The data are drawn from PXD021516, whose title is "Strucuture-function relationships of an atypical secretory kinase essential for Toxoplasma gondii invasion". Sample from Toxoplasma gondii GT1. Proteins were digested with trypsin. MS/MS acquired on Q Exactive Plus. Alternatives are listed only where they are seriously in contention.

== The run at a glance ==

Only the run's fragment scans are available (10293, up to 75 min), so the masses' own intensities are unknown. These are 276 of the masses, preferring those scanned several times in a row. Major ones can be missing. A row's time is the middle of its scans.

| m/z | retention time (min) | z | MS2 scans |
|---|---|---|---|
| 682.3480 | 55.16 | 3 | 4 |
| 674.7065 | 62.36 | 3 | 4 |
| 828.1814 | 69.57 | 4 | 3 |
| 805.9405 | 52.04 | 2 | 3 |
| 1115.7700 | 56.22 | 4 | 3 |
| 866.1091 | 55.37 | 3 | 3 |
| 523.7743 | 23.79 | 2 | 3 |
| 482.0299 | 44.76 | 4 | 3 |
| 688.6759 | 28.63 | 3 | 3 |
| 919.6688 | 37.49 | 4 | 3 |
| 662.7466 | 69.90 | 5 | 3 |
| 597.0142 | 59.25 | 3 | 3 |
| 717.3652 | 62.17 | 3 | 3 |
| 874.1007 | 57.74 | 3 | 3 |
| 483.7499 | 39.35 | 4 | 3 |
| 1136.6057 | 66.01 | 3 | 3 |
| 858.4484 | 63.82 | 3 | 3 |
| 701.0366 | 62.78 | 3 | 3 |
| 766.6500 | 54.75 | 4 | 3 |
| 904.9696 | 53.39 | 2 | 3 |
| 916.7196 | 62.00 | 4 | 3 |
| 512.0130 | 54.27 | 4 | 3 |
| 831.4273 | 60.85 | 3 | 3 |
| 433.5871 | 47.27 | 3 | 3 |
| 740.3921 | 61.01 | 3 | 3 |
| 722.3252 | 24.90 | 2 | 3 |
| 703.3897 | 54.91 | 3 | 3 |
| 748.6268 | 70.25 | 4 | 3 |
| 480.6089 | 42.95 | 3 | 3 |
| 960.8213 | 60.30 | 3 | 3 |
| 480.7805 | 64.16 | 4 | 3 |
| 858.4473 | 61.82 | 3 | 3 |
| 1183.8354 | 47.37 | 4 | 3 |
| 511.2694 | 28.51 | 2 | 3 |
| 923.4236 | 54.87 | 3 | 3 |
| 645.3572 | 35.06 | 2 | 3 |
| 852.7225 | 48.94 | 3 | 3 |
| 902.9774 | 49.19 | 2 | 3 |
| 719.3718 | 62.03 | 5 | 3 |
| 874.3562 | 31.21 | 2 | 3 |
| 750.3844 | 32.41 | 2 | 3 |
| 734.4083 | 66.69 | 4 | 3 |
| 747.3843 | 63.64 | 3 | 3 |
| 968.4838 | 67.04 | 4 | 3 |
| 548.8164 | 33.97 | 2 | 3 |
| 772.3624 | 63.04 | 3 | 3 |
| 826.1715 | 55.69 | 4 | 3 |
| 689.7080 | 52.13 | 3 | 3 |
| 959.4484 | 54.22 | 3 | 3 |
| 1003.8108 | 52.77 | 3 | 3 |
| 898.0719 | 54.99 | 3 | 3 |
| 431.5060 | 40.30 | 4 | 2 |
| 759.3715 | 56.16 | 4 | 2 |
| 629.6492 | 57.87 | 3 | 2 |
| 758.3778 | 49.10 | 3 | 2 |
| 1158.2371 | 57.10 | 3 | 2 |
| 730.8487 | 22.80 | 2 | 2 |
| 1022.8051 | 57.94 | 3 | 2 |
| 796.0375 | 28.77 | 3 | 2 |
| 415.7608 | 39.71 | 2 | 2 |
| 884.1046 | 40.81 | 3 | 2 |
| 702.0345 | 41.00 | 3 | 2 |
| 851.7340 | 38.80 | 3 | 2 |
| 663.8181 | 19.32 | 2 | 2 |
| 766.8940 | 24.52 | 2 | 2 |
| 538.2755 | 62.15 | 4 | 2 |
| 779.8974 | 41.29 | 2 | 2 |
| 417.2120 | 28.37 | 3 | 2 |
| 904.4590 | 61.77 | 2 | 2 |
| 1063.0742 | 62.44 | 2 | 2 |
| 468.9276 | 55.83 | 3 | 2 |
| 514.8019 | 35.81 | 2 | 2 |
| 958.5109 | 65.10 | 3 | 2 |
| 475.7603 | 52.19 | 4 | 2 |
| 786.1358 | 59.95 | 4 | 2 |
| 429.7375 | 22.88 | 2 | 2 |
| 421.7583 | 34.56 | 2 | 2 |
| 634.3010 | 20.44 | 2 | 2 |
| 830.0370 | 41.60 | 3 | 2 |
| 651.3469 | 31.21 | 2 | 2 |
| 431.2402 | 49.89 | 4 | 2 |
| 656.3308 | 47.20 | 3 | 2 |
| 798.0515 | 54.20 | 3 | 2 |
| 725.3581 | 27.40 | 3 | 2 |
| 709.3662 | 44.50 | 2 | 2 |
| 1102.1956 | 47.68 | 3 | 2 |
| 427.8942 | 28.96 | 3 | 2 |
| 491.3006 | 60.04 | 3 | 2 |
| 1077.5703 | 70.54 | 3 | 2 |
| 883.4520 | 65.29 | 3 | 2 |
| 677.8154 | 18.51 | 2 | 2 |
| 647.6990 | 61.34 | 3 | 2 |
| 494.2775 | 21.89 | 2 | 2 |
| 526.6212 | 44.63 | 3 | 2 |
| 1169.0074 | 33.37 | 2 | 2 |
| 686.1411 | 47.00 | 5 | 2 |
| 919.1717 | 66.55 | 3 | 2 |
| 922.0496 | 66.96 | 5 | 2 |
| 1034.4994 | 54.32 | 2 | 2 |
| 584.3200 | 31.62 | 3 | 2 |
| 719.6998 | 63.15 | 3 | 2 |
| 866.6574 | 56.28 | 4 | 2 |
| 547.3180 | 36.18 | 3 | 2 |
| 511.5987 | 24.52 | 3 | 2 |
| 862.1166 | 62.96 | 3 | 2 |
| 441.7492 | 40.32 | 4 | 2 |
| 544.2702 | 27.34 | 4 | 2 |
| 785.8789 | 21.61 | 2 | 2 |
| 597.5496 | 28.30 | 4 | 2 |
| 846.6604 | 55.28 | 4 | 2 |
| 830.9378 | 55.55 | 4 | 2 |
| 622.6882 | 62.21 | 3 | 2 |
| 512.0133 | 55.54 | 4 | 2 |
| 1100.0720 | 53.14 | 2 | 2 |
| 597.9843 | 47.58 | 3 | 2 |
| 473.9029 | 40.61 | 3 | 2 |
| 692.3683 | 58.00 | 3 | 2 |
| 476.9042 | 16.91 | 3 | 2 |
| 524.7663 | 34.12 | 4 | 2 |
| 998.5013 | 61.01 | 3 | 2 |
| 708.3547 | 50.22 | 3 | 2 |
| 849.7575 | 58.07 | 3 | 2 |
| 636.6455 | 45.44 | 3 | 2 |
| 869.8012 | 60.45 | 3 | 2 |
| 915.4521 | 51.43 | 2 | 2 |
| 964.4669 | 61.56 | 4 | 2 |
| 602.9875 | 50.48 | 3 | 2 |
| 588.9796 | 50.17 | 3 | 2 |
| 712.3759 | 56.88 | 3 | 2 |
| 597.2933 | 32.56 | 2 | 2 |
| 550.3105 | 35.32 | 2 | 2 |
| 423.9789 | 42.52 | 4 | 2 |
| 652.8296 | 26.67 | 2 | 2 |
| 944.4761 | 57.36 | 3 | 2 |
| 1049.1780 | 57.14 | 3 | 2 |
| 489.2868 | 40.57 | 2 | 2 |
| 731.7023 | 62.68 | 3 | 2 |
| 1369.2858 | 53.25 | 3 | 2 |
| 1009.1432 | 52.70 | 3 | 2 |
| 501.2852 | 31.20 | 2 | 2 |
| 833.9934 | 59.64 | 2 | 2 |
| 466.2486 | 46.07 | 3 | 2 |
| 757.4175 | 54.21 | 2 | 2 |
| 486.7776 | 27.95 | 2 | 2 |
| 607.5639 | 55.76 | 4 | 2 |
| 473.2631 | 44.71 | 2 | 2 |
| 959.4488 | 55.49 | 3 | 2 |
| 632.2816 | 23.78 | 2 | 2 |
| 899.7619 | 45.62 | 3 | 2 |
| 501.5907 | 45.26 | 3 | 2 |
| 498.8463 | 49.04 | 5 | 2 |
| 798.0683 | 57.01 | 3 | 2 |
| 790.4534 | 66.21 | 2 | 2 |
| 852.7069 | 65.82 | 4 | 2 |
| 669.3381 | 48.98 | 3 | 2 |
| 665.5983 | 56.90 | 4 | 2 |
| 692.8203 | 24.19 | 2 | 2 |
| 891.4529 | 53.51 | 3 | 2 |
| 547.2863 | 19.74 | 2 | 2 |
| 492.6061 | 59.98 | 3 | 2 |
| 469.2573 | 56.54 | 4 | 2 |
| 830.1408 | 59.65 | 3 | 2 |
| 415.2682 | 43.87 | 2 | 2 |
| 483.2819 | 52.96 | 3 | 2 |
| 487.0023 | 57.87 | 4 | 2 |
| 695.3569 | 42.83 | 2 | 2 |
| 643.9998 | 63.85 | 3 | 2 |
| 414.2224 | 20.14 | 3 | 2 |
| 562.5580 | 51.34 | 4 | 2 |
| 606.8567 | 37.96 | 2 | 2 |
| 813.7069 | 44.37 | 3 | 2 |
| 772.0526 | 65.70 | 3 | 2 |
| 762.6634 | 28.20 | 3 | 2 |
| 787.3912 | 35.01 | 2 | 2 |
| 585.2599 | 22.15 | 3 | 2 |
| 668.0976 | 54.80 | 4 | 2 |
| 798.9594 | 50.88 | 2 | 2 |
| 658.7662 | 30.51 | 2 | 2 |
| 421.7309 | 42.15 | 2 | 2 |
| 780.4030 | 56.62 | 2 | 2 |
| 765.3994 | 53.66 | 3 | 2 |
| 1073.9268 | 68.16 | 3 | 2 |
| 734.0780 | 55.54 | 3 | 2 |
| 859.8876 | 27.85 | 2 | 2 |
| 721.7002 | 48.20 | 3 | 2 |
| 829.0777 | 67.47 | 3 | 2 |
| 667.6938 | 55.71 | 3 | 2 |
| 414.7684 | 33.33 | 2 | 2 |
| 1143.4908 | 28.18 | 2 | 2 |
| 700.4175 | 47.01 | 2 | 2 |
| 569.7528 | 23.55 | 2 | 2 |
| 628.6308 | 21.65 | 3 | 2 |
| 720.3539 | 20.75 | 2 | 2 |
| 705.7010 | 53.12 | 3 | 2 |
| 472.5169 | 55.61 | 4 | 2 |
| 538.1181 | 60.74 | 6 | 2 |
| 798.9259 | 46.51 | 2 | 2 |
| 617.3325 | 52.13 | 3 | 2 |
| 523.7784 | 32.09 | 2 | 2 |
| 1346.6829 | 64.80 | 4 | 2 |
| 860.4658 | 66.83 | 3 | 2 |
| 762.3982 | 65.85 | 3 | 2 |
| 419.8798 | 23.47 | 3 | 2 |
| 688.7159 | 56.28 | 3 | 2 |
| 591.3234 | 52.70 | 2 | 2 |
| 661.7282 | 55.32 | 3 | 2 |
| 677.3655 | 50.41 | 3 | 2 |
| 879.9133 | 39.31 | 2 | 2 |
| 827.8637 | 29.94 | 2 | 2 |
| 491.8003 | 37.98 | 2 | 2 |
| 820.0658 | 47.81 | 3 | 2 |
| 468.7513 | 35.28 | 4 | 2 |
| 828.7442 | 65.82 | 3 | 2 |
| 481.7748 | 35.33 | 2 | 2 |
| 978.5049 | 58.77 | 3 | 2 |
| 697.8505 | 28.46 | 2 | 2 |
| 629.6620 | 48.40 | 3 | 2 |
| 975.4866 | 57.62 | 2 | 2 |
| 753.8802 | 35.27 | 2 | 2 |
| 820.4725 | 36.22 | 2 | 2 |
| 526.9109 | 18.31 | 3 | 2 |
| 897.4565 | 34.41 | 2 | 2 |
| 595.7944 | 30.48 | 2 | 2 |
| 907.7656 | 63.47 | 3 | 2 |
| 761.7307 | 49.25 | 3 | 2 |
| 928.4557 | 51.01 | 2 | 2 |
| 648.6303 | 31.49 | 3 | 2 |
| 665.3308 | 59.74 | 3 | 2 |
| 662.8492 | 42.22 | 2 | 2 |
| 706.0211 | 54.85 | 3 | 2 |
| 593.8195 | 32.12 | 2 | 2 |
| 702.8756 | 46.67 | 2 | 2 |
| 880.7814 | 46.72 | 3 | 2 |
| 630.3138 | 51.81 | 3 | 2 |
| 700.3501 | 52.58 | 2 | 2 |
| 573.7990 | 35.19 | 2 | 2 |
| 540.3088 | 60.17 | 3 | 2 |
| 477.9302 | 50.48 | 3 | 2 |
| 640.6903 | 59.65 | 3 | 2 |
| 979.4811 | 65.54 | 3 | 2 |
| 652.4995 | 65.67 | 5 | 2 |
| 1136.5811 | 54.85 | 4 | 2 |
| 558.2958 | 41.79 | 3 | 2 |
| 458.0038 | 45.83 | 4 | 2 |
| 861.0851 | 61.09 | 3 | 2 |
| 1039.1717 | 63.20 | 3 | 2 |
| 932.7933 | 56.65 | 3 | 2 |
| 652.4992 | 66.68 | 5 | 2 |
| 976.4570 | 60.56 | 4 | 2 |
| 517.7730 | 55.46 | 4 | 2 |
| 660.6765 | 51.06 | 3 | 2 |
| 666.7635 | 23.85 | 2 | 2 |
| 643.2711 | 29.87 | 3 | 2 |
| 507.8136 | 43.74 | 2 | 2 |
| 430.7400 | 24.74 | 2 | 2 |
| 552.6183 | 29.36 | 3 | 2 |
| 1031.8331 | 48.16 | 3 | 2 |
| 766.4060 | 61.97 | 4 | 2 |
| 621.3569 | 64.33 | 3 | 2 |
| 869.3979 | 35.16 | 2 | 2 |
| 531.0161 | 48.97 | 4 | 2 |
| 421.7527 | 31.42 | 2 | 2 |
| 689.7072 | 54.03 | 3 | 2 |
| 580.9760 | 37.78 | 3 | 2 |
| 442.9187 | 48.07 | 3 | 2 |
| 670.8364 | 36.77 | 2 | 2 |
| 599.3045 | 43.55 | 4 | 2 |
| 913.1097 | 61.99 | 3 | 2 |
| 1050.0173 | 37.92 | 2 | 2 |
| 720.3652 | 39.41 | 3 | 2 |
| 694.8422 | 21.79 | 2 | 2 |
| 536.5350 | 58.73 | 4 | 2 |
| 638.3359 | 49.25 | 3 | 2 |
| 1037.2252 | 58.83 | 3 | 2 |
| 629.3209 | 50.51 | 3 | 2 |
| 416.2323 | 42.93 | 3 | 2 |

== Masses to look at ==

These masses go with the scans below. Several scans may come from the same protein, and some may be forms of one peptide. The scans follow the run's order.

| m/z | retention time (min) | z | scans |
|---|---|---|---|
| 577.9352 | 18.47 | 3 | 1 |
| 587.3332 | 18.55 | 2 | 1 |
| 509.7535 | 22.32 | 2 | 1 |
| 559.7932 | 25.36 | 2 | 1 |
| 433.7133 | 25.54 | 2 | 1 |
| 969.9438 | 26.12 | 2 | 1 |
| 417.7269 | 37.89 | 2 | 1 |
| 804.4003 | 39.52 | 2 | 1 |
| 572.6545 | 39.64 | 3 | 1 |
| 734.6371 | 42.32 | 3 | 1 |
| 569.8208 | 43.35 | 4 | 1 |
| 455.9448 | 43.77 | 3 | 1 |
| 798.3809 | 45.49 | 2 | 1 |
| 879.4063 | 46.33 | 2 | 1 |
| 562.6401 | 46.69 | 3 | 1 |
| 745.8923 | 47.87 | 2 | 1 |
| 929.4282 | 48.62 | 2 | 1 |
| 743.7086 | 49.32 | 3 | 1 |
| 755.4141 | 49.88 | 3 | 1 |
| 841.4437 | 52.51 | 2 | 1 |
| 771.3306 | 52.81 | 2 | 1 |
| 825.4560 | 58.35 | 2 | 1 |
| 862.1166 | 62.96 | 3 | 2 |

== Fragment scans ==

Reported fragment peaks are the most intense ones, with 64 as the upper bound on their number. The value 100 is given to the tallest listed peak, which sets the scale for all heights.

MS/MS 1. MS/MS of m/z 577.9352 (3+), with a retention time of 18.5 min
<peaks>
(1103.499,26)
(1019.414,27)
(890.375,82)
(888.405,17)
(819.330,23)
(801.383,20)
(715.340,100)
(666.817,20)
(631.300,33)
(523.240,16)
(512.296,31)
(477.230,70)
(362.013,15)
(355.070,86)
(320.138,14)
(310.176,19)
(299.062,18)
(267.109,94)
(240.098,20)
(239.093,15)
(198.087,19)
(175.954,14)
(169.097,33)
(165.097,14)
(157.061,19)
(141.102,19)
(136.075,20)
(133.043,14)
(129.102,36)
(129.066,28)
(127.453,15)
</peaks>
Candidate peptides: {"GASSPASATNSSSDHLSR": 0.90}
Protein: Putative adenylosuccinate lyase (TGGT1_277760, S7W8K0)
Ions assigned: 129.066 (b2+); 198.087 (b3-H2O+); 512.296 (y4+); 631.300 (y12++); 666.817 (y13++); 715.340 (y14++); 801.383 (y7+); 888.405 (y8+); 1103.499 (y10+)

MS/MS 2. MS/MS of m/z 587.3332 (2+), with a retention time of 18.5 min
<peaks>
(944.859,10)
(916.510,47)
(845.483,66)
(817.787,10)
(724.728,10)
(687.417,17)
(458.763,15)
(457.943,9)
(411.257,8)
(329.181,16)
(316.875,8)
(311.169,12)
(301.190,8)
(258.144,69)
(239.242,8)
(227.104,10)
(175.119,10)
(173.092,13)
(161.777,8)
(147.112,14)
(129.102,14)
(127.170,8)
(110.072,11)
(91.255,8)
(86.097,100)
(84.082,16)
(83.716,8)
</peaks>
Candidate peptides: {"SGLAGTSTRPVK": 0.90}
Protein: Polo kinase (TGGT1_252500, S7VW49)
Ions assigned: 84.082 (imm K-NH3); 86.097 (imm L/I); 129.102 (y1-H2O+); 147.112 (y1+); 258.144 (b3+); 311.169 (b4-H2O+); 329.181 (b4+); 458.763 (y9++); 687.417 (y6+); 845.483 (y8+); 916.510 (y9+)

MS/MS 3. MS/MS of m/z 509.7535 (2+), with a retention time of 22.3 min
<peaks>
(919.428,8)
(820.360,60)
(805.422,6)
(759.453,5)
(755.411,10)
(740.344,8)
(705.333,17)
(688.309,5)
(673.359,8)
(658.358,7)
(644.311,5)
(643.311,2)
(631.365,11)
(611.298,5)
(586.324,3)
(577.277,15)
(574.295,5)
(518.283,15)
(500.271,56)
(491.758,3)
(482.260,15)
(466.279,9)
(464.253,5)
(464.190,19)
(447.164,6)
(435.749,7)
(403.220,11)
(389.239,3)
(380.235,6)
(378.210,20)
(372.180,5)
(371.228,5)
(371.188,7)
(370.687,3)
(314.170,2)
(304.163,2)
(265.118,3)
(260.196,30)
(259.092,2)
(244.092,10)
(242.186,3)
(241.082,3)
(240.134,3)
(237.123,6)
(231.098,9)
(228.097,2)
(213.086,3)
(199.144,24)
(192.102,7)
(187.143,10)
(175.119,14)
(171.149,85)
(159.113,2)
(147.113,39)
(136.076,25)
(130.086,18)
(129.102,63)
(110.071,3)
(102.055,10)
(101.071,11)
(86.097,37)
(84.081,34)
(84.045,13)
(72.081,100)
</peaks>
Candidate peptides: {"VVDQIC(cam)ER": 0.99}
Protein: Putative adenylosuccinate lyase (TGGT1_277760, S7W8K0)
Ions assigned: 72.081 (imm V); 84.045 (imm E-H2O); 86.097 (imm L/I); 101.071 (imm Q); 102.055 (imm E); 171.149 (a2+); 175.119 (y1+); 199.144 (b2+); 244.092 (int(DQ)); 304.163 (y2+); 314.170 (b3+); 447.164 (y3-NH3+); 464.190 (y3+); 577.277 (y4+); 688.309 (y5-NH3+); 705.333 (y5+); 820.360 (y6+); 919.428 (y7+)

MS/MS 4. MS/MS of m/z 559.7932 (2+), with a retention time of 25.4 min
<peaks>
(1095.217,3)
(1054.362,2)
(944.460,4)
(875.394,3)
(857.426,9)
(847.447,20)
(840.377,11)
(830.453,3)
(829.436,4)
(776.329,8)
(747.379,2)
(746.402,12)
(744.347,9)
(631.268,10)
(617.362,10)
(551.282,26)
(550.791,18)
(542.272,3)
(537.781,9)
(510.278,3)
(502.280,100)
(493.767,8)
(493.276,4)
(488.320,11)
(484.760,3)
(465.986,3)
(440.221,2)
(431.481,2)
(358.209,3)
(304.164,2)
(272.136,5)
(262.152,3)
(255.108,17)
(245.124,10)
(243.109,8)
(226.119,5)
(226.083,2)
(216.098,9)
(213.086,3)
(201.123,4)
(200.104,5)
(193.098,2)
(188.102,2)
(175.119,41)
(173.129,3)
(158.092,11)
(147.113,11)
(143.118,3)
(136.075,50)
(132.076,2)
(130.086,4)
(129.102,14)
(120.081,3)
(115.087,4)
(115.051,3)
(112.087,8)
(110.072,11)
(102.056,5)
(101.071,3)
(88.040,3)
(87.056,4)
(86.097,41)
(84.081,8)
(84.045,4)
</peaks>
Candidate peptides: {"DRTEEILSR": 0.99}
Protein: pyruvate kinase (TGGT1_299070, S7UMH6)
Ions assigned: 84.045 (imm E-H2O); 86.097 (imm L/I); 88.040 (a1+); 102.056 (imm E); 112.087 (imm R-NH3); 158.092 (y1-NH3+); 173.129 (int(LS-CO)); 175.119 (y1+); 201.123 (int(LS)); 245.124 (y2-NH3+); 255.108 (b2-NH3+); 262.152 (y2+); 272.136 (b2+); 358.209 (y3-NH3+); 488.320 (y4+); 493.276 (y8-H2O++); 493.767 (y8-NH3++); 502.280 (y8++); 550.791 (prec-H2O++); 551.282 (prec-NH3++); 617.362 (y5+); 631.268 (b5+); 744.347 (b6+); 746.402 (y6+); 829.436 (y7-H2O+); 847.447 (y7+); 857.426 (b7+); 944.460 (b8+)

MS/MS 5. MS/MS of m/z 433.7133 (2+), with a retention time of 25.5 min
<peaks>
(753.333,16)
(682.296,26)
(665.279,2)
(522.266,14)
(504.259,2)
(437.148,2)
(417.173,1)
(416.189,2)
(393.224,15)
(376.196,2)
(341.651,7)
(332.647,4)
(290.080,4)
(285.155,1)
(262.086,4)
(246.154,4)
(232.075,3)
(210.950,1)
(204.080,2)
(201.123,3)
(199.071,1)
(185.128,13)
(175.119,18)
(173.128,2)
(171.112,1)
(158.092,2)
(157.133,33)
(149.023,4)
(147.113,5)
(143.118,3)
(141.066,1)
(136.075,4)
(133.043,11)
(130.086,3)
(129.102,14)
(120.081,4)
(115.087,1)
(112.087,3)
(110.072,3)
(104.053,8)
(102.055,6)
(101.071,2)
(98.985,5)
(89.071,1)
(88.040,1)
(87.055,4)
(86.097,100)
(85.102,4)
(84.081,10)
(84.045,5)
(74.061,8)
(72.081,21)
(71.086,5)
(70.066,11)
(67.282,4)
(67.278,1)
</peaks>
Candidate peptides: {"LAC(cam)EFAR": 0.99}
Protein: pyruvate kinase (TGGT1_299070, S7UMH6)
Ions assigned: 84.045 (imm E-H2O); 86.097 (imm L/I); 102.055 (imm E); 112.087 (imm R-NH3); 120.081 (imm F); 133.043 (imm C(cam)); 157.133 (a2+); 158.092 (y1-NH3+); 175.119 (y1+); 185.128 (b2+); 204.080 (int(AC(cam)-CO)); 232.075 (int(AC(cam))); 246.154 (y2+); 262.086 (int(C(cam)E-CO)); 290.080 (int(C(cam)E)); 332.647 (y5-H2O++); 341.651 (y5++); 376.196 (y3-NH3+); 393.224 (y3+); 437.148 (int(C(cam)EF)); 504.259 (y4-H2O+); 522.266 (y4+); 682.296 (y5+); 753.333 (y6+)

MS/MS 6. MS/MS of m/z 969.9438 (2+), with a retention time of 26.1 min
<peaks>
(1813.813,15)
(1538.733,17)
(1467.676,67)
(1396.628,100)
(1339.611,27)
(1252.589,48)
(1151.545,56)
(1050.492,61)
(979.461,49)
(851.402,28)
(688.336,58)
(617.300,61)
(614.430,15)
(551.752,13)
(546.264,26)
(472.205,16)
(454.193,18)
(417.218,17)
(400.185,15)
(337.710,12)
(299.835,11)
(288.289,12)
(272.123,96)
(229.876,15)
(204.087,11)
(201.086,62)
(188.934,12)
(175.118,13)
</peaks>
Candidate peptides: {"EAAEAAGSTTAQYAAEQNR": 0.99}
Protein: pyruvate kinase (TGGT1_299070, S7UMH6)
Ions assigned: 175.118 (y1+); 201.086 (b2+); 272.123 (b3+); 400.185 (int(AAEQ)); 417.218 (y3+); 454.193 (b5-H2O+); 472.205 (b5+); 546.264 (y4+); 617.300 (y5+); 688.336 (y6+); 851.402 (y7+); 979.461 (y8+); 1050.492 (y9+); 1151.545 (y10+); 1252.589 (y11+); 1339.611 (y12+); 1396.628 (y13+); 1467.676 (y14+); 1538.733 (y15+)

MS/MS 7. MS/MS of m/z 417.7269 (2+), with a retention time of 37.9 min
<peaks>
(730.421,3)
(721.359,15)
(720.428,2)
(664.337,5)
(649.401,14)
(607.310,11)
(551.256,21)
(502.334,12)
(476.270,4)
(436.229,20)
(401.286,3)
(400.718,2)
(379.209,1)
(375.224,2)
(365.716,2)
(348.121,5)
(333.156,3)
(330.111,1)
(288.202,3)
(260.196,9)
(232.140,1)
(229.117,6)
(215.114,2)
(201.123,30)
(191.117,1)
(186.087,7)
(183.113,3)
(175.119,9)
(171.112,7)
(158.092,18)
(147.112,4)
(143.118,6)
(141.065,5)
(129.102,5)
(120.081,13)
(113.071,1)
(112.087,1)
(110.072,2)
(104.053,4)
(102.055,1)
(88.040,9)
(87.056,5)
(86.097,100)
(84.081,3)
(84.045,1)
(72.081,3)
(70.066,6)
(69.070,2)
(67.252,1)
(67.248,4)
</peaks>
Candidate peptides: unassigned

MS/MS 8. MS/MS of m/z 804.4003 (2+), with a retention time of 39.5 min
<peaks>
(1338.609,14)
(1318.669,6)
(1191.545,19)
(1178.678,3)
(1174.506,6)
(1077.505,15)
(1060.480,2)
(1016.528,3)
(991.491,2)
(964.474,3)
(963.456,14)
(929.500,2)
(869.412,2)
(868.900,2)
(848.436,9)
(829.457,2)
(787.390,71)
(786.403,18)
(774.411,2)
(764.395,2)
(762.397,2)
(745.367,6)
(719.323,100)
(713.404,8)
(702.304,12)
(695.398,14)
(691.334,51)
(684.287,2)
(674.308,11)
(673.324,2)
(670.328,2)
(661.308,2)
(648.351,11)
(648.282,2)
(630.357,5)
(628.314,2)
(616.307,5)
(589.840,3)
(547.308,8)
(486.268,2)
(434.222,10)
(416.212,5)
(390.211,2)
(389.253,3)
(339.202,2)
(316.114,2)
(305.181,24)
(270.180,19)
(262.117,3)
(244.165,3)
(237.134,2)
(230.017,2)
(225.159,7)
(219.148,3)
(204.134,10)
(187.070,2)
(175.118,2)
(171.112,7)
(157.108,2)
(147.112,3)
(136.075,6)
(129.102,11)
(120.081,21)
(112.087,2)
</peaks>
Candidate peptides: {"LGVFNNDEATLETGK": 0.99}
Protein: pyruvate kinase (TGGT1_299070, S7UMH6)
Ions assigned: 120.081 (imm F); 129.102 (y1-H2O+); 147.112 (y1+); 171.112 (b2+); 204.134 (y2+); 270.180 (b3+); 305.181 (y3+); 316.114 (int(DEA)); 416.212 (y4-H2O+); 434.222 (y4+); 547.308 (y5+); 628.314 (b6-NH3+); 648.351 (y6+); 661.308 (y12-NH3++); 848.436 (y8+); 963.456 (y9+); 1060.480 (y10-NH3+); 1077.505 (y10+); 1174.506 (y11-NH3+); 1191.545 (y11+); 1338.609 (y12+)

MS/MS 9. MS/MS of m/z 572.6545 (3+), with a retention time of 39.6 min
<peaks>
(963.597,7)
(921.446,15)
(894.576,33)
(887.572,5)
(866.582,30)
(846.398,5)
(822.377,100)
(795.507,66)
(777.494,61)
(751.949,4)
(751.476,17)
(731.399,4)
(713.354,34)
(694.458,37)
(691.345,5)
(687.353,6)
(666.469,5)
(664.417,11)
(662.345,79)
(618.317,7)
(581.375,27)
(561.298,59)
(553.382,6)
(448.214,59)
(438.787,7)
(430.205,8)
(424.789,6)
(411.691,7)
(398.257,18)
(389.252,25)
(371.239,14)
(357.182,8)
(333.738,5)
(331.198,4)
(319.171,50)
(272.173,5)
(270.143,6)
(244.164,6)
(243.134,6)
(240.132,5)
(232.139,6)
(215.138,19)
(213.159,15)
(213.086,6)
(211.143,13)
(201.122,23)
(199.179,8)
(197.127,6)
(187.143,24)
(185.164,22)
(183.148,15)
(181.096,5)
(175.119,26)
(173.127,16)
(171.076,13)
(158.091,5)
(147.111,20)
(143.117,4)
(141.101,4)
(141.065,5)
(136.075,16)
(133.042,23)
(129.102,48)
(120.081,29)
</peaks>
Candidate peptides: {"LTRPILTVC(cam)TLESGR": 0.99}
Protein: pyruvate kinase (TGGT1_299070, S7UMH6)
Ions assigned: 133.042 (imm C(cam)); 158.091 (y1-NH3+); 173.127 (int(TV-CO)); 175.119 (y1+); 183.148 (int(PI-CO)); 187.143 (a2+); 197.127 (b2-H2O+); 201.122 (int(TV)); 211.143 (int(PI)); 215.138 (b2+); 232.139 (y2+); 243.134 (int(LE)); 319.171 (y3+); 371.239 (b3+); 389.252 (b7-H2O++); 398.257 (b7++); 411.691 (y7++); 430.205 (y4-H2O+); 438.787 (b8-H2O++); 448.214 (y4+); 553.382 (a5+); 561.298 (y5+); 581.375 (b5+); 662.345 (y6+); 666.469 (a6+); 694.458 (b6+); 777.494 (b7-H2O+); 795.507 (b7+); 822.377 (y7+); 866.582 (a8+); 894.576 (b8+); 921.446 (y8+)

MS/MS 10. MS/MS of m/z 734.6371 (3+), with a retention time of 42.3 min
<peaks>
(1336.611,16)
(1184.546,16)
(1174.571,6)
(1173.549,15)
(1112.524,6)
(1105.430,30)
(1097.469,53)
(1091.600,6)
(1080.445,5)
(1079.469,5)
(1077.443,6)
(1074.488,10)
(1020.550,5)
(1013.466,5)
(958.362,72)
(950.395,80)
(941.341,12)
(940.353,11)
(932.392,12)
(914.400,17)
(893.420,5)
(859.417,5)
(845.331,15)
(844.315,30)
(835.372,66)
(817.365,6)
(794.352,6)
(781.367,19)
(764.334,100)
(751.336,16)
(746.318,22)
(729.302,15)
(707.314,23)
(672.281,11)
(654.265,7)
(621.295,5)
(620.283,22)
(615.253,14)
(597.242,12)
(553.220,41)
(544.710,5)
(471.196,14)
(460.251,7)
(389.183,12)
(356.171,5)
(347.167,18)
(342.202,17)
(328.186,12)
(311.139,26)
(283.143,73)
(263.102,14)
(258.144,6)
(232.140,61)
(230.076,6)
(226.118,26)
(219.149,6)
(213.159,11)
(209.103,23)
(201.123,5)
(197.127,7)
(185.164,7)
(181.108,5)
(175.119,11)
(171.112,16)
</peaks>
Candidate peptides: {"HAFDGSGGDNFFDAGSC(cam)IDGR": 0.99}
Protein: Putative adenylosuccinate lyase (TGGT1_277760, S7W8K0)
Ions assigned: 175.119 (y1+); 181.108 (a2+); 209.103 (b2+); 230.076 (int(DN)); 232.140 (y2+); 263.102 (int(FD)); 347.167 (y3+); 356.171 (b3+); 460.251 (y4+); 471.196 (b4+); 544.710 (b11-NH3++); 553.220 (b11++); 597.242 (b6-H2O+); 615.253 (b6+); 620.283 (y5+); 654.265 (b7-H2O+); 707.314 (y6+); 729.302 (b8+); 746.318 (y7-H2O+); 764.334 (y7+); 817.365 (y8-H2O+); 835.372 (y8+); 844.315 (b9+); 932.392 (y9-H2O+); 940.353 (b10-H2O+); 941.341 (b10-NH3+); 950.395 (y9+); 958.362 (b10+); 1077.443 (a11+); 1080.445 (y10-NH3+); 1097.469 (y10+); 1105.430 (b11+)

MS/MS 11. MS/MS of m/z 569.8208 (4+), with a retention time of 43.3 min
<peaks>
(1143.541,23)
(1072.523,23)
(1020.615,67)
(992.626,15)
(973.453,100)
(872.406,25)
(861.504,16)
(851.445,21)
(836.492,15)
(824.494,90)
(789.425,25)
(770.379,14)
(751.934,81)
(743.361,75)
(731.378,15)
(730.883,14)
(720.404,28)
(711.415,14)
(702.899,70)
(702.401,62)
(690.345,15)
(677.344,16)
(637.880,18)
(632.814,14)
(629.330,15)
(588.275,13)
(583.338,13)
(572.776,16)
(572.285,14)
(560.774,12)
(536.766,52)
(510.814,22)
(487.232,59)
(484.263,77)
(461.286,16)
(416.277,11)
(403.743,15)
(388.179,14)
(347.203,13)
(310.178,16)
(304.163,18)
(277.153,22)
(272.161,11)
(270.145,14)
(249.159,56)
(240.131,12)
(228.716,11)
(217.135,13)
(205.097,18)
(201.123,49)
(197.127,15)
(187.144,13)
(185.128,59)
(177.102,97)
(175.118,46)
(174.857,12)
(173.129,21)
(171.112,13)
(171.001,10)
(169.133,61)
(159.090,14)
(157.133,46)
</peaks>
Candidate peptides: {"LATLRPTAPVLAVTEC(cam)VHTAR": 0.99}
Protein: pyruvate kinase (TGGT1_299070, S7UMH6)
Ions assigned: 157.133 (a2+); 169.133 (int(PV-CO)); 171.112 (int(AV)); 173.129 (int(VT-CO)); 175.118 (y1+); 185.128 (b2+); 197.127 (int(PV)); 201.123 (int(VT)); 270.145 (int(PTA)); 272.161 (int(AVT)); 347.203 (y3+); 403.743 (b8-H2O++); 461.286 (b9++); 484.263 (y4+); 487.232 (y8++); 510.814 (b10++); 536.766 (y9++); 572.285 (y10++); 583.338 (y5+); 743.361 (y6+); 824.494 (b8+); 872.406 (y7+); 973.453 (y8+); 992.626 (a10+); 1020.615 (b10+); 1072.523 (y9+); 1143.541 (y10+)

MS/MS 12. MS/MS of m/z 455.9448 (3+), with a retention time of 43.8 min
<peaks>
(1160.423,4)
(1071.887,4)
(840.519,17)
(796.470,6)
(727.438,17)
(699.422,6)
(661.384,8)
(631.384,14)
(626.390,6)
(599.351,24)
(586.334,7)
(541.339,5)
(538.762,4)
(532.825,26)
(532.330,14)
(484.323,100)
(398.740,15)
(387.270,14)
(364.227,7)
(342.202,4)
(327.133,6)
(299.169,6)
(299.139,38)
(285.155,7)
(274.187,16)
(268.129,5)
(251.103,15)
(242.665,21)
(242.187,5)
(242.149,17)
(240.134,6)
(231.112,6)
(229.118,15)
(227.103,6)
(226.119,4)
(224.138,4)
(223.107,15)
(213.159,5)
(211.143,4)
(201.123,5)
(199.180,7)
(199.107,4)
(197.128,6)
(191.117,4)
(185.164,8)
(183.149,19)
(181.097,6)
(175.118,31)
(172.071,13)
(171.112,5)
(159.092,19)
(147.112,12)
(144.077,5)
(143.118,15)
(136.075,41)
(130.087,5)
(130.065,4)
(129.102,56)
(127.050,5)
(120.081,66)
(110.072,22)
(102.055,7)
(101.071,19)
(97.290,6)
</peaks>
Candidate peptides: {"NGLQLLKDPLVR": 0.99}
Protein: Putative adenylosuccinate lyase (TGGT1_277760, S7W8K0)
Ions assigned: 101.071 (imm Q); 144.077 (a2+); 172.071 (b2+); 175.118 (y1+); 242.665 (y4++); 268.129 (b3-NH3+); 274.187 (y2+); 285.155 (b3+); 299.169 (int(GLQ)); 364.227 (y6++); 387.270 (y3+); 484.323 (y4+); 532.330 (y9-H2O++); 532.825 (y9-NH3++); 541.339 (y9++); 599.351 (y5+); 626.390 (y11++); 727.438 (y6+)

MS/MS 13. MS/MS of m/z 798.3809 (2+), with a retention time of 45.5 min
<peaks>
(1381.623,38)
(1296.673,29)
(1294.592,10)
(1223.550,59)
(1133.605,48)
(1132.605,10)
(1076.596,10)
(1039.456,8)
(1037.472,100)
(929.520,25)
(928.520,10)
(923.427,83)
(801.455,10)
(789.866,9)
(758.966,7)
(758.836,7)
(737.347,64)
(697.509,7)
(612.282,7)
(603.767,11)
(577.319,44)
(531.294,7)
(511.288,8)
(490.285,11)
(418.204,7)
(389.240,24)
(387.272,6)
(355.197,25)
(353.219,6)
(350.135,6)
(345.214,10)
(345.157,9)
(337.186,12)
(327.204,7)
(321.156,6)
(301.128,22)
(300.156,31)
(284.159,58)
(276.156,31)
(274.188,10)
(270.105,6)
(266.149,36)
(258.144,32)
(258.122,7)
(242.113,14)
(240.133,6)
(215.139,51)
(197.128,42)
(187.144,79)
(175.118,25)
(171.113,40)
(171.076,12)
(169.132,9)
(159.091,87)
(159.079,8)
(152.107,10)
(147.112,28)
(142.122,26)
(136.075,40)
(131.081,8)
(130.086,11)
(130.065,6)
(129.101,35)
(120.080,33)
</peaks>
Candidate peptides: {"LTSAWNWC(cam)STIEK": 0.99}
Protein: Putative adenylosuccinate lyase (TGGT1_277760, S7W8K0)
Ions assigned: 129.101 (y1-H2O+); 130.086 (y1-NH3+); 147.112 (y1+); 159.091 (imm W); 187.144 (a2+); 197.128 (b2-H2O+); 215.139 (b2+); 258.122 (int(AW)); 258.144 (y2-H2O+); 276.156 (y2+); 284.159 (b3-H2O+); 301.128 (int(WN)); 345.157 (int(SAW)); 355.197 (b4-H2O+); 389.240 (y3+); 490.285 (y4+); 577.319 (y5+); 603.767 (y9-NH3++); 612.282 (y9++); 737.347 (y6+); 789.866 (prec-NH3++); 923.427 (y7+); 1037.472 (y8+); 1223.550 (y9+); 1294.592 (y10+); 1381.623 (y11+)

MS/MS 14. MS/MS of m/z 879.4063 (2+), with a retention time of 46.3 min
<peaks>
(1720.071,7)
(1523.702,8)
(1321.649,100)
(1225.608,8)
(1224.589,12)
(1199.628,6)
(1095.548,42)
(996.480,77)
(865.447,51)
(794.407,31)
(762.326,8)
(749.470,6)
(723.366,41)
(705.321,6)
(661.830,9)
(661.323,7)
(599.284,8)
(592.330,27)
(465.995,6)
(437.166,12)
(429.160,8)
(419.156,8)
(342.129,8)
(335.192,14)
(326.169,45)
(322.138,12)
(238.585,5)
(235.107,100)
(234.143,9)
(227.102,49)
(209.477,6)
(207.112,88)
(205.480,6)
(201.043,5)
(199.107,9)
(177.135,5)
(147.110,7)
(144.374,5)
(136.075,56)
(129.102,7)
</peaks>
Candidate peptides: {"YASDPEVMAAMGSLTSK": 0.99}
Protein: Hsp70 interacting protein HIP (TGGT1_232660, S7WBV4)
Ions assigned: 129.102 (y1-H2O+); 136.075 (imm Y); 147.110 (y1+); 199.107 (int(PE-CO)); 207.112 (a2+); 227.102 (int(PE)); 234.143 (y2+); 235.107 (b2+); 322.138 (b3+); 326.169 (int(PEV)); 335.192 (y3+); 342.129 (int(DPE)); 419.156 (b4-H2O+); 429.160 (int(SDPE)); 437.166 (b4+); 592.330 (y6+); 599.284 (int(PEVMAA)); 661.323 (y13++); 661.830 (y13++ isotope); 723.366 (y7+); 762.326 (b7+); 794.407 (y8+); 865.447 (y9+); 996.480 (y10+); 1095.548 (y11+); 1224.589 (y12+); 1321.649 (y13+); 1523.702 (y15+)

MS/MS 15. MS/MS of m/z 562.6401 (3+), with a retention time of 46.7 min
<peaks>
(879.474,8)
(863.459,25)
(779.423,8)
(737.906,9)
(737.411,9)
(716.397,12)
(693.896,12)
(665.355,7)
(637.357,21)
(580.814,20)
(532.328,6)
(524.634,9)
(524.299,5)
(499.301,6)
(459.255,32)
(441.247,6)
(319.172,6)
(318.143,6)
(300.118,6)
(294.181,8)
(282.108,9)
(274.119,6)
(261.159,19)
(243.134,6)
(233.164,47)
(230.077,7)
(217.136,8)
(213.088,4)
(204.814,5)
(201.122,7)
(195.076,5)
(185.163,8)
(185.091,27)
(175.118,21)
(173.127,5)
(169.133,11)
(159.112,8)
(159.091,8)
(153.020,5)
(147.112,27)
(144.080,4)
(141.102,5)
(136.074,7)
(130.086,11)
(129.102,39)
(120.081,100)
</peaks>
Candidate peptides: {"DPSILHRPELSFFK": 0.99}
Protein: Hsp70 interacting protein HIP (TGGT1_232660, S7WBV4)
Ions assigned: 120.081 (imm F); 129.102 (y1-H2O+); 130.086 (y1-NH3+); 147.112 (y1+); 173.127 (int(SI-CO)); 185.091 (a2+); 195.076 (b2-H2O+); 201.122 (int(SI)); 213.088 (b2+); 243.134 (int(EL)); 282.108 (b3-H2O+); 294.181 (y2+); 300.118 (b3+); 441.247 (y3+); 580.814 (y9++); 637.357 (y10++); 693.896 (y11++); 737.411 (y12++); 737.906 (y12++ isotope)

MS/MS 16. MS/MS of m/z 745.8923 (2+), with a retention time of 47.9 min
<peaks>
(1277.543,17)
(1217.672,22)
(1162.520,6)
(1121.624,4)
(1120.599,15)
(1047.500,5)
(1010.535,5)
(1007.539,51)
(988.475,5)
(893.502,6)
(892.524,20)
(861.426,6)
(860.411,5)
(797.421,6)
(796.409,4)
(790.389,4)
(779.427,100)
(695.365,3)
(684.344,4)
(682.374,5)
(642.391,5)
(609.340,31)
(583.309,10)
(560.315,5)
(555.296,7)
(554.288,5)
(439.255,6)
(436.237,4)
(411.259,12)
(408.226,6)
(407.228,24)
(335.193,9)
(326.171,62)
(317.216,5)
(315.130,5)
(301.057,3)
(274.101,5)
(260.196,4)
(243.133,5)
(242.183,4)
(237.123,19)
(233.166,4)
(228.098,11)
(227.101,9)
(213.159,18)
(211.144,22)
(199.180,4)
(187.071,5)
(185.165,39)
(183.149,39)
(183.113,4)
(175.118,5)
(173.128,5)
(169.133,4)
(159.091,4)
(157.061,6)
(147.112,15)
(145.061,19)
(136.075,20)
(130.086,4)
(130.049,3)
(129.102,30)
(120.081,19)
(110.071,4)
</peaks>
Candidate peptides: {"SGEPLDLPVFTSTK": 0.99}
Protein: pyruvate kinase (TGGT1_299070, S7UMH6)
Ions assigned: 120.081 (imm F); 129.102 (y1-H2O+); 130.086 (y1-NH3+); 145.061 (b2+); 147.112 (y1+); 274.101 (b3+); 326.171 (int(PLD)); 335.193 (y3+); 436.237 (y4+); 439.255 (int(PLDL)); 583.309 (y5+); 609.340 (y11++); 682.374 (y6+); 779.427 (y7+); 1007.539 (y9+); 1217.672 (y11+)

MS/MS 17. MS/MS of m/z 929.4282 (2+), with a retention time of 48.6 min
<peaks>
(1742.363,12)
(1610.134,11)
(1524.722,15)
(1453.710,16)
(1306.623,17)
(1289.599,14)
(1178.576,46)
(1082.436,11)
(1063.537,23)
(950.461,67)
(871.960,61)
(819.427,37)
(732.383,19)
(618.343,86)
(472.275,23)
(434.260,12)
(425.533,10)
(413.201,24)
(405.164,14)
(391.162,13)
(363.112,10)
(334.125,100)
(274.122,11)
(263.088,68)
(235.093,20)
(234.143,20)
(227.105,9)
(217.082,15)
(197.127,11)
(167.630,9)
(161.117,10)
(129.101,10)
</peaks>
Candidate peptides: {"MMAAFQDIMSNPSSISK": 0.99}
Protein: Hsp70 interacting protein HIP (TGGT1_232660, S7WBV4)
Ions assigned: 129.101 (y1-H2O+); 234.143 (y2+); 235.093 (a2+); 263.088 (b2+); 274.122 (int(MAA)); 334.125 (b3+); 391.162 (int(FQD)); 405.164 (b4+); 434.260 (y4+); 618.343 (y6+); 732.383 (y7+); 819.427 (y8+); 950.461 (y9+); 1063.537 (y10+); 1178.576 (y11+); 1289.599 (y12-NH3+); 1306.623 (y12+); 1453.710 (y13+); 1524.722 (y14+)

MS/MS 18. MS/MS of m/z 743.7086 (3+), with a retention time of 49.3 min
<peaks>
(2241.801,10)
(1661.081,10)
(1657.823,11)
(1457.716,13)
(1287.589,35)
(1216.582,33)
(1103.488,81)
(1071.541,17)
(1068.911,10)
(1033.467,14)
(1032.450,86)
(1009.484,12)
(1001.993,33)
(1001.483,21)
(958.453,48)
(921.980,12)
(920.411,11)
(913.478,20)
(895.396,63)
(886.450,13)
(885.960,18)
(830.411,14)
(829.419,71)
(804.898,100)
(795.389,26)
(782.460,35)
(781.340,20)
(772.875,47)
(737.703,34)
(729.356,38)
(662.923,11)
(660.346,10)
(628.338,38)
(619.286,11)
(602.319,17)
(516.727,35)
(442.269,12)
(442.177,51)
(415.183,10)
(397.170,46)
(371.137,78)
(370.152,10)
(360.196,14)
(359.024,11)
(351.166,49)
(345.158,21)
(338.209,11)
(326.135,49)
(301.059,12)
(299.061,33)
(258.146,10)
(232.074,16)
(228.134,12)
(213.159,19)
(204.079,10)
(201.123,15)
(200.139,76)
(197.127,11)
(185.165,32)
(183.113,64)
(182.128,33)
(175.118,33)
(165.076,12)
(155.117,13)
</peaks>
Candidate peptides: {"QVC(cam)AILSGLALAHNYEEGQR": 0.99}
Protein: Putative adenylosuccinate lyase (TGGT1_277760, S7W8K0)
Ions assigned: 175.118 (y1+); 183.113 (int(LS-H2O)); 200.139 (a2+); 201.123 (int(LS)); 204.079 (int(C(cam)A-CO)); 228.134 (b2+); 232.074 (int(C(cam)A)); 258.146 (int(LSG)); 345.158 (int(C(cam)AI)); 360.196 (y3+); 370.152 (b3-H2O+); 371.137 (b3-NH3+); 442.177 (b4-NH3+); 516.727 (y8++); 729.356 (y13++); 737.703 (prec-H2O+++); 772.875 (y14++); 781.340 (y6+); 829.419 (b8+); 885.960 (y16++); 895.396 (y7+); 1001.483 (y18++); 1001.993 (y18++ isotope); 1032.450 (y8+); 1103.488 (y9+); 1216.582 (y10+); 1287.589 (y11+); 1457.716 (y13+); 1657.823 (y15+)

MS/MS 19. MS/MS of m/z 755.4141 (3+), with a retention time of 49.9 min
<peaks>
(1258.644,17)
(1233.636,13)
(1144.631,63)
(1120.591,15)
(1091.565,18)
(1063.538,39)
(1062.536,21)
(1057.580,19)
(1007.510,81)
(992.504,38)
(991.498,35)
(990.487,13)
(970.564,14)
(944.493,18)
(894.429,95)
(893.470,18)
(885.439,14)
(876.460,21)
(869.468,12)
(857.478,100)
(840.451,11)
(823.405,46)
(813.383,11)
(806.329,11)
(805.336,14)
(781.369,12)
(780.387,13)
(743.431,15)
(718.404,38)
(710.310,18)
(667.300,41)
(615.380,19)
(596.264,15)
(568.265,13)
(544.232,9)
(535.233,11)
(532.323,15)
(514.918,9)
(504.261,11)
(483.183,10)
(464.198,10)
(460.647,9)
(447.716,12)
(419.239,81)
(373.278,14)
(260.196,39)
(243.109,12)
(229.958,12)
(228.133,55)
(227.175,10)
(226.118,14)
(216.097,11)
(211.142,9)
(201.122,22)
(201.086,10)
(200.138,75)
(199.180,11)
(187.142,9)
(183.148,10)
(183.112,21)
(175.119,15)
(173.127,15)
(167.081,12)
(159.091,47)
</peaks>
Candidate peptides: {"NLSEEHIAILSSLNQNQLLK": 0.99}
Protein: Putative adenylosuccinate lyase (TGGT1_277760, S7W8K0)
Ions assigned: 173.127 (int(LS-CO)); 183.112 (int(LS-H2O)); 187.142 (y3++); 199.180 (int(IL-CO)); 200.138 (a2+); 201.122 (int(LS)); 227.175 (int(IL)); 228.133 (b2+); 243.109 (int(NQ)); 260.196 (y2+); 373.278 (y3+); 447.716 (b8++); 483.183 (int(SEEH)); 504.261 (b9++); 615.380 (y5+); 710.310 (b6+); 743.431 (y6+); 840.451 (y7-NH3+); 857.478 (y7+); 894.429 (b8+); 970.564 (y8+); 990.487 (b9-NH3+); 1007.510 (b9+); 1057.580 (y9+); 1120.591 (b10+); 1144.631 (y10+)

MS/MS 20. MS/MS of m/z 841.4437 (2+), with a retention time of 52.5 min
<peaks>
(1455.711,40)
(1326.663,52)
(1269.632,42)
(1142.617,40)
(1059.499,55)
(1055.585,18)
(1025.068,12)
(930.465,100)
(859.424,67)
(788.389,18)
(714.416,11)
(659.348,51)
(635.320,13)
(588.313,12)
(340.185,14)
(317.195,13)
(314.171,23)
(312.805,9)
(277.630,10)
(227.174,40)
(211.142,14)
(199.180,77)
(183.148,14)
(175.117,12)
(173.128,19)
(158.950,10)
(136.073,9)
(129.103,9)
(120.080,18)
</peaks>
Candidate peptides: {"LLEGPLEAAEAAAEAAR": 0.99}
Protein: Putative adenylosuccinate lyase (TGGT1_277760, S7W8K0)
Ions assigned: 175.117 (y1+); 183.148 (int(PL-CO)); 199.180 (a2+); 211.142 (int(PL)); 227.174 (b2+); 314.171 (int(LEA)); 317.195 (y3+); 340.185 (int(PLE)); 588.313 (y6+); 635.320 (y13++); 659.348 (y7+); 788.389 (y8+); 859.424 (y9+); 930.465 (y10+); 1059.499 (y11+); 1269.632 (y13+); 1326.663 (y14+); 1455.711 (y15+)

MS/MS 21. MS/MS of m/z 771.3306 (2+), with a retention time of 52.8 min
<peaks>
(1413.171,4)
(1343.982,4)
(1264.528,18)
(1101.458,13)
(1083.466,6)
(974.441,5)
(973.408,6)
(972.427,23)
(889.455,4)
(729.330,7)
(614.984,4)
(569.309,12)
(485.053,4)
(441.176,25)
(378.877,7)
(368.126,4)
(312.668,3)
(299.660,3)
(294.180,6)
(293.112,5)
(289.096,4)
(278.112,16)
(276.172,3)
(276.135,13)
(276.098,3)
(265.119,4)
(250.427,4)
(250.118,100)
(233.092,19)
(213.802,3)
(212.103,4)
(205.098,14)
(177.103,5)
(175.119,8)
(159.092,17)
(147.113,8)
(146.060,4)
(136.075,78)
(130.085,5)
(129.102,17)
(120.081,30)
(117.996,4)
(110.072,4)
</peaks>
Candidate peptides: {"NYYEGWC(cam)QFFK": 0.99}
Protein: Immune mapped protein 2 N-terminal domain-containing protein (TGGT1_276930, A0A125YPT4)
Ions assigned: 120.081 (imm F); 129.102 (y1-H2O+); 130.085 (y1-NH3+); 136.075 (imm Y); 147.113 (y1+); 159.092 (imm W); 250.118 (a2+); 265.119 (int(YE-CO)); 278.112 (b2+); 289.096 (int(C(cam)Q)); 293.112 (int(YE)); 294.180 (y2+); 441.176 (b3+); 569.309 (y4+); 729.330 (y5+); 972.427 (y7+); 1083.466 (y8-H2O+); 1101.458 (y8+); 1264.528 (y9+)

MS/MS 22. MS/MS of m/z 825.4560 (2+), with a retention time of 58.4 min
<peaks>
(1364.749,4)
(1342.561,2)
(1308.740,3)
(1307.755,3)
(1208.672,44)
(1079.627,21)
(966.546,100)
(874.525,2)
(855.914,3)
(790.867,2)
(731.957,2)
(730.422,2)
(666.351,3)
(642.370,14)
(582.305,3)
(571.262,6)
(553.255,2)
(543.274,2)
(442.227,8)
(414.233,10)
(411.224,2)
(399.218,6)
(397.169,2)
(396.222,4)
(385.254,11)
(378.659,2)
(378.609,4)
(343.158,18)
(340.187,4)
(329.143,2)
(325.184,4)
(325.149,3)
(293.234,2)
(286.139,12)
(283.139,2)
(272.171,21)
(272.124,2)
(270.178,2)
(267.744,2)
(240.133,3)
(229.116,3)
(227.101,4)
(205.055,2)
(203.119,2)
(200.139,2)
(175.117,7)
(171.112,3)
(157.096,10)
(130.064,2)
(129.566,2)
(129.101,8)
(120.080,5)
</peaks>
Candidate peptides: {"GDLGVELPNIAWLPR": 0.99}
Protein: pyruvate kinase (TGGT1_299070, S7UMH6)
Ions assigned: 129.101 (int(GV-CO)); 157.096 (int(GV)); 171.112 (int(LG)); 175.117 (y1+); 229.116 (int(DL)); 270.178 (int(LGV)); 272.171 (y2+); 286.139 (b3+); 325.149 (b4-H2O+); 325.184 (int(LPN)); 340.187 (int(ELP)); 343.158 (b4+); 385.254 (y3+); 396.222 (int(PNIA)); 399.218 (int(LGVE)); 414.233 (a5+); 442.227 (b5+); 543.274 (a6+); 553.255 (b6-H2O+); 571.262 (b6+); 642.370 (y5+); 730.422 (y13-H2O++); 966.546 (y8+); 1079.627 (y9+); 1208.672 (y10+); 1364.749 (y12+)

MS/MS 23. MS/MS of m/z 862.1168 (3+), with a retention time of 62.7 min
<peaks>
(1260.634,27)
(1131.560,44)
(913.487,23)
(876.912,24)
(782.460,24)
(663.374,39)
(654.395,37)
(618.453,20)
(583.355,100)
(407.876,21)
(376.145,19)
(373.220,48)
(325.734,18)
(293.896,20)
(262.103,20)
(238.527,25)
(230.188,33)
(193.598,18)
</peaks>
Candidate peptides: {"EAGKPVVVATQMLESMMQAPLPTR": 0.90}
Protein: pyruvate kinase (TGGT1_299070, S7UMH6)
Ions assigned: 373.220 (y3+); 583.355 (y5+); 654.395 (y6+); 663.374 (b7-H2O+); 782.460 (y7+); 913.487 (y8+); 1131.560 (y10+)

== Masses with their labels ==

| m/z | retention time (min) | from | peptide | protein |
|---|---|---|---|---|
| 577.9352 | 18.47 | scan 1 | GASSPASATNSSSDHLSR | Putative adenylosuccinate lyase (S7W8K0) |
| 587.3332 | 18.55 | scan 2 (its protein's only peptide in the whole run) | SGLAGTSTRPVK | Polo kinase (S7VW49) (rests on one peptide) |
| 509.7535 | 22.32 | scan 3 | VVDQIC(cam)ER | Putative adenylosuccinate lyase (S7W8K0) |
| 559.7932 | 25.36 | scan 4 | DRTEEILSR | pyruvate kinase (S7UMH6) |
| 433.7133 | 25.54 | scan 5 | LAC(cam)EFAR | pyruvate kinase (S7UMH6) |
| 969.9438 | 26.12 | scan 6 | EAAEAAGSTTAQYAAEQNR | pyruvate kinase (S7UMH6) |
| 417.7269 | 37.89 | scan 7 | unknown | - |
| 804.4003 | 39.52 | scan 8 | LGVFNNDEATLETGK | pyruvate kinase (S7UMH6) |
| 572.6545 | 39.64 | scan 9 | LTRPILTVC(cam)TLESGR | pyruvate kinase (S7UMH6) |
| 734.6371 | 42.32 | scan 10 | HAFDGSGGDNFFDAGSC(cam)IDGR | Putative adenylosuccinate lyase (S7W8K0) |
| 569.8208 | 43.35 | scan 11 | LATLRPTAPVLAVTEC(cam)VHTAR | pyruvate kinase (S7UMH6) |
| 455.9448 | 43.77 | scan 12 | NGLQLLKDPLVR | Putative adenylosuccinate lyase (S7W8K0) |
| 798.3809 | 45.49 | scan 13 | LTSAWNWC(cam)STIEK | Putative adenylosuccinate lyase (S7W8K0) |
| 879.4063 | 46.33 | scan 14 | YASDPEVMAAMGSLTSK | Hsp70 interacting protein HIP (S7WBV4) |
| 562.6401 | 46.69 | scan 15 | DPSILHRPELSFFK | Hsp70 interacting protein HIP (S7WBV4) |
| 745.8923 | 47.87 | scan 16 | SGEPLDLPVFTSTK | pyruvate kinase (S7UMH6) |
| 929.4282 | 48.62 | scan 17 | MMAAFQDIMSNPSSISK | Hsp70 interacting protein HIP (S7WBV4) |
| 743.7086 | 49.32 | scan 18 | QVC(cam)AILSGLALAHNYEEGQR | Putative adenylosuccinate lyase (S7W8K0) |
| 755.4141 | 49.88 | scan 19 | NLSEEHIAILSSLNQNQLLK | Putative adenylosuccinate lyase (S7W8K0) |
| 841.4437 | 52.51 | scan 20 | LLEGPLEAAEAAAEAAR | Putative adenylosuccinate lyase (S7W8K0) |
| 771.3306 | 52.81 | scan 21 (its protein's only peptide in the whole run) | NYYEGWC(cam)QFFK | Immune mapped protein 2 N-terminal domain-containing protein (A0A125YPT4) (rests on one peptide) |
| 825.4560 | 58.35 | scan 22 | GDLGVELPNIAWLPR | pyruvate kinase (S7UMH6) |
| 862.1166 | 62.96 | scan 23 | EAGKPVVVATQMLESMMQAPLPTR | pyruvate kinase (S7UMH6) |

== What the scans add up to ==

- Scans 1, 3, 10, 12, 13, 18, 19 and 20: 8 peptides of Putative adenylosuccinate lyase (TGGT1_277760, S7W8K0). These scans cover residues 15-49, 72-99, 215-234, 309-320 and 610-643 of its 662 residues.
- Scans 4, 5, 6, 8, 9, 11, 16, 22 and 23: 9 peptides of pyruvate kinase (TGGT1_299070, S7UMH6). These scans cover residues 337-350, 419-433, 580-598, 649-663, 674-697, 797-805, 876-896, 933-939 and 974-988 of its 988 residues.
- Scans 14, 15 and 17: 3 peptides of Hsp70 interacting protein HIP (TGGT1_232660, S7WBV4). These scans cover residues 22-35 and 376-409 of its 425 residues.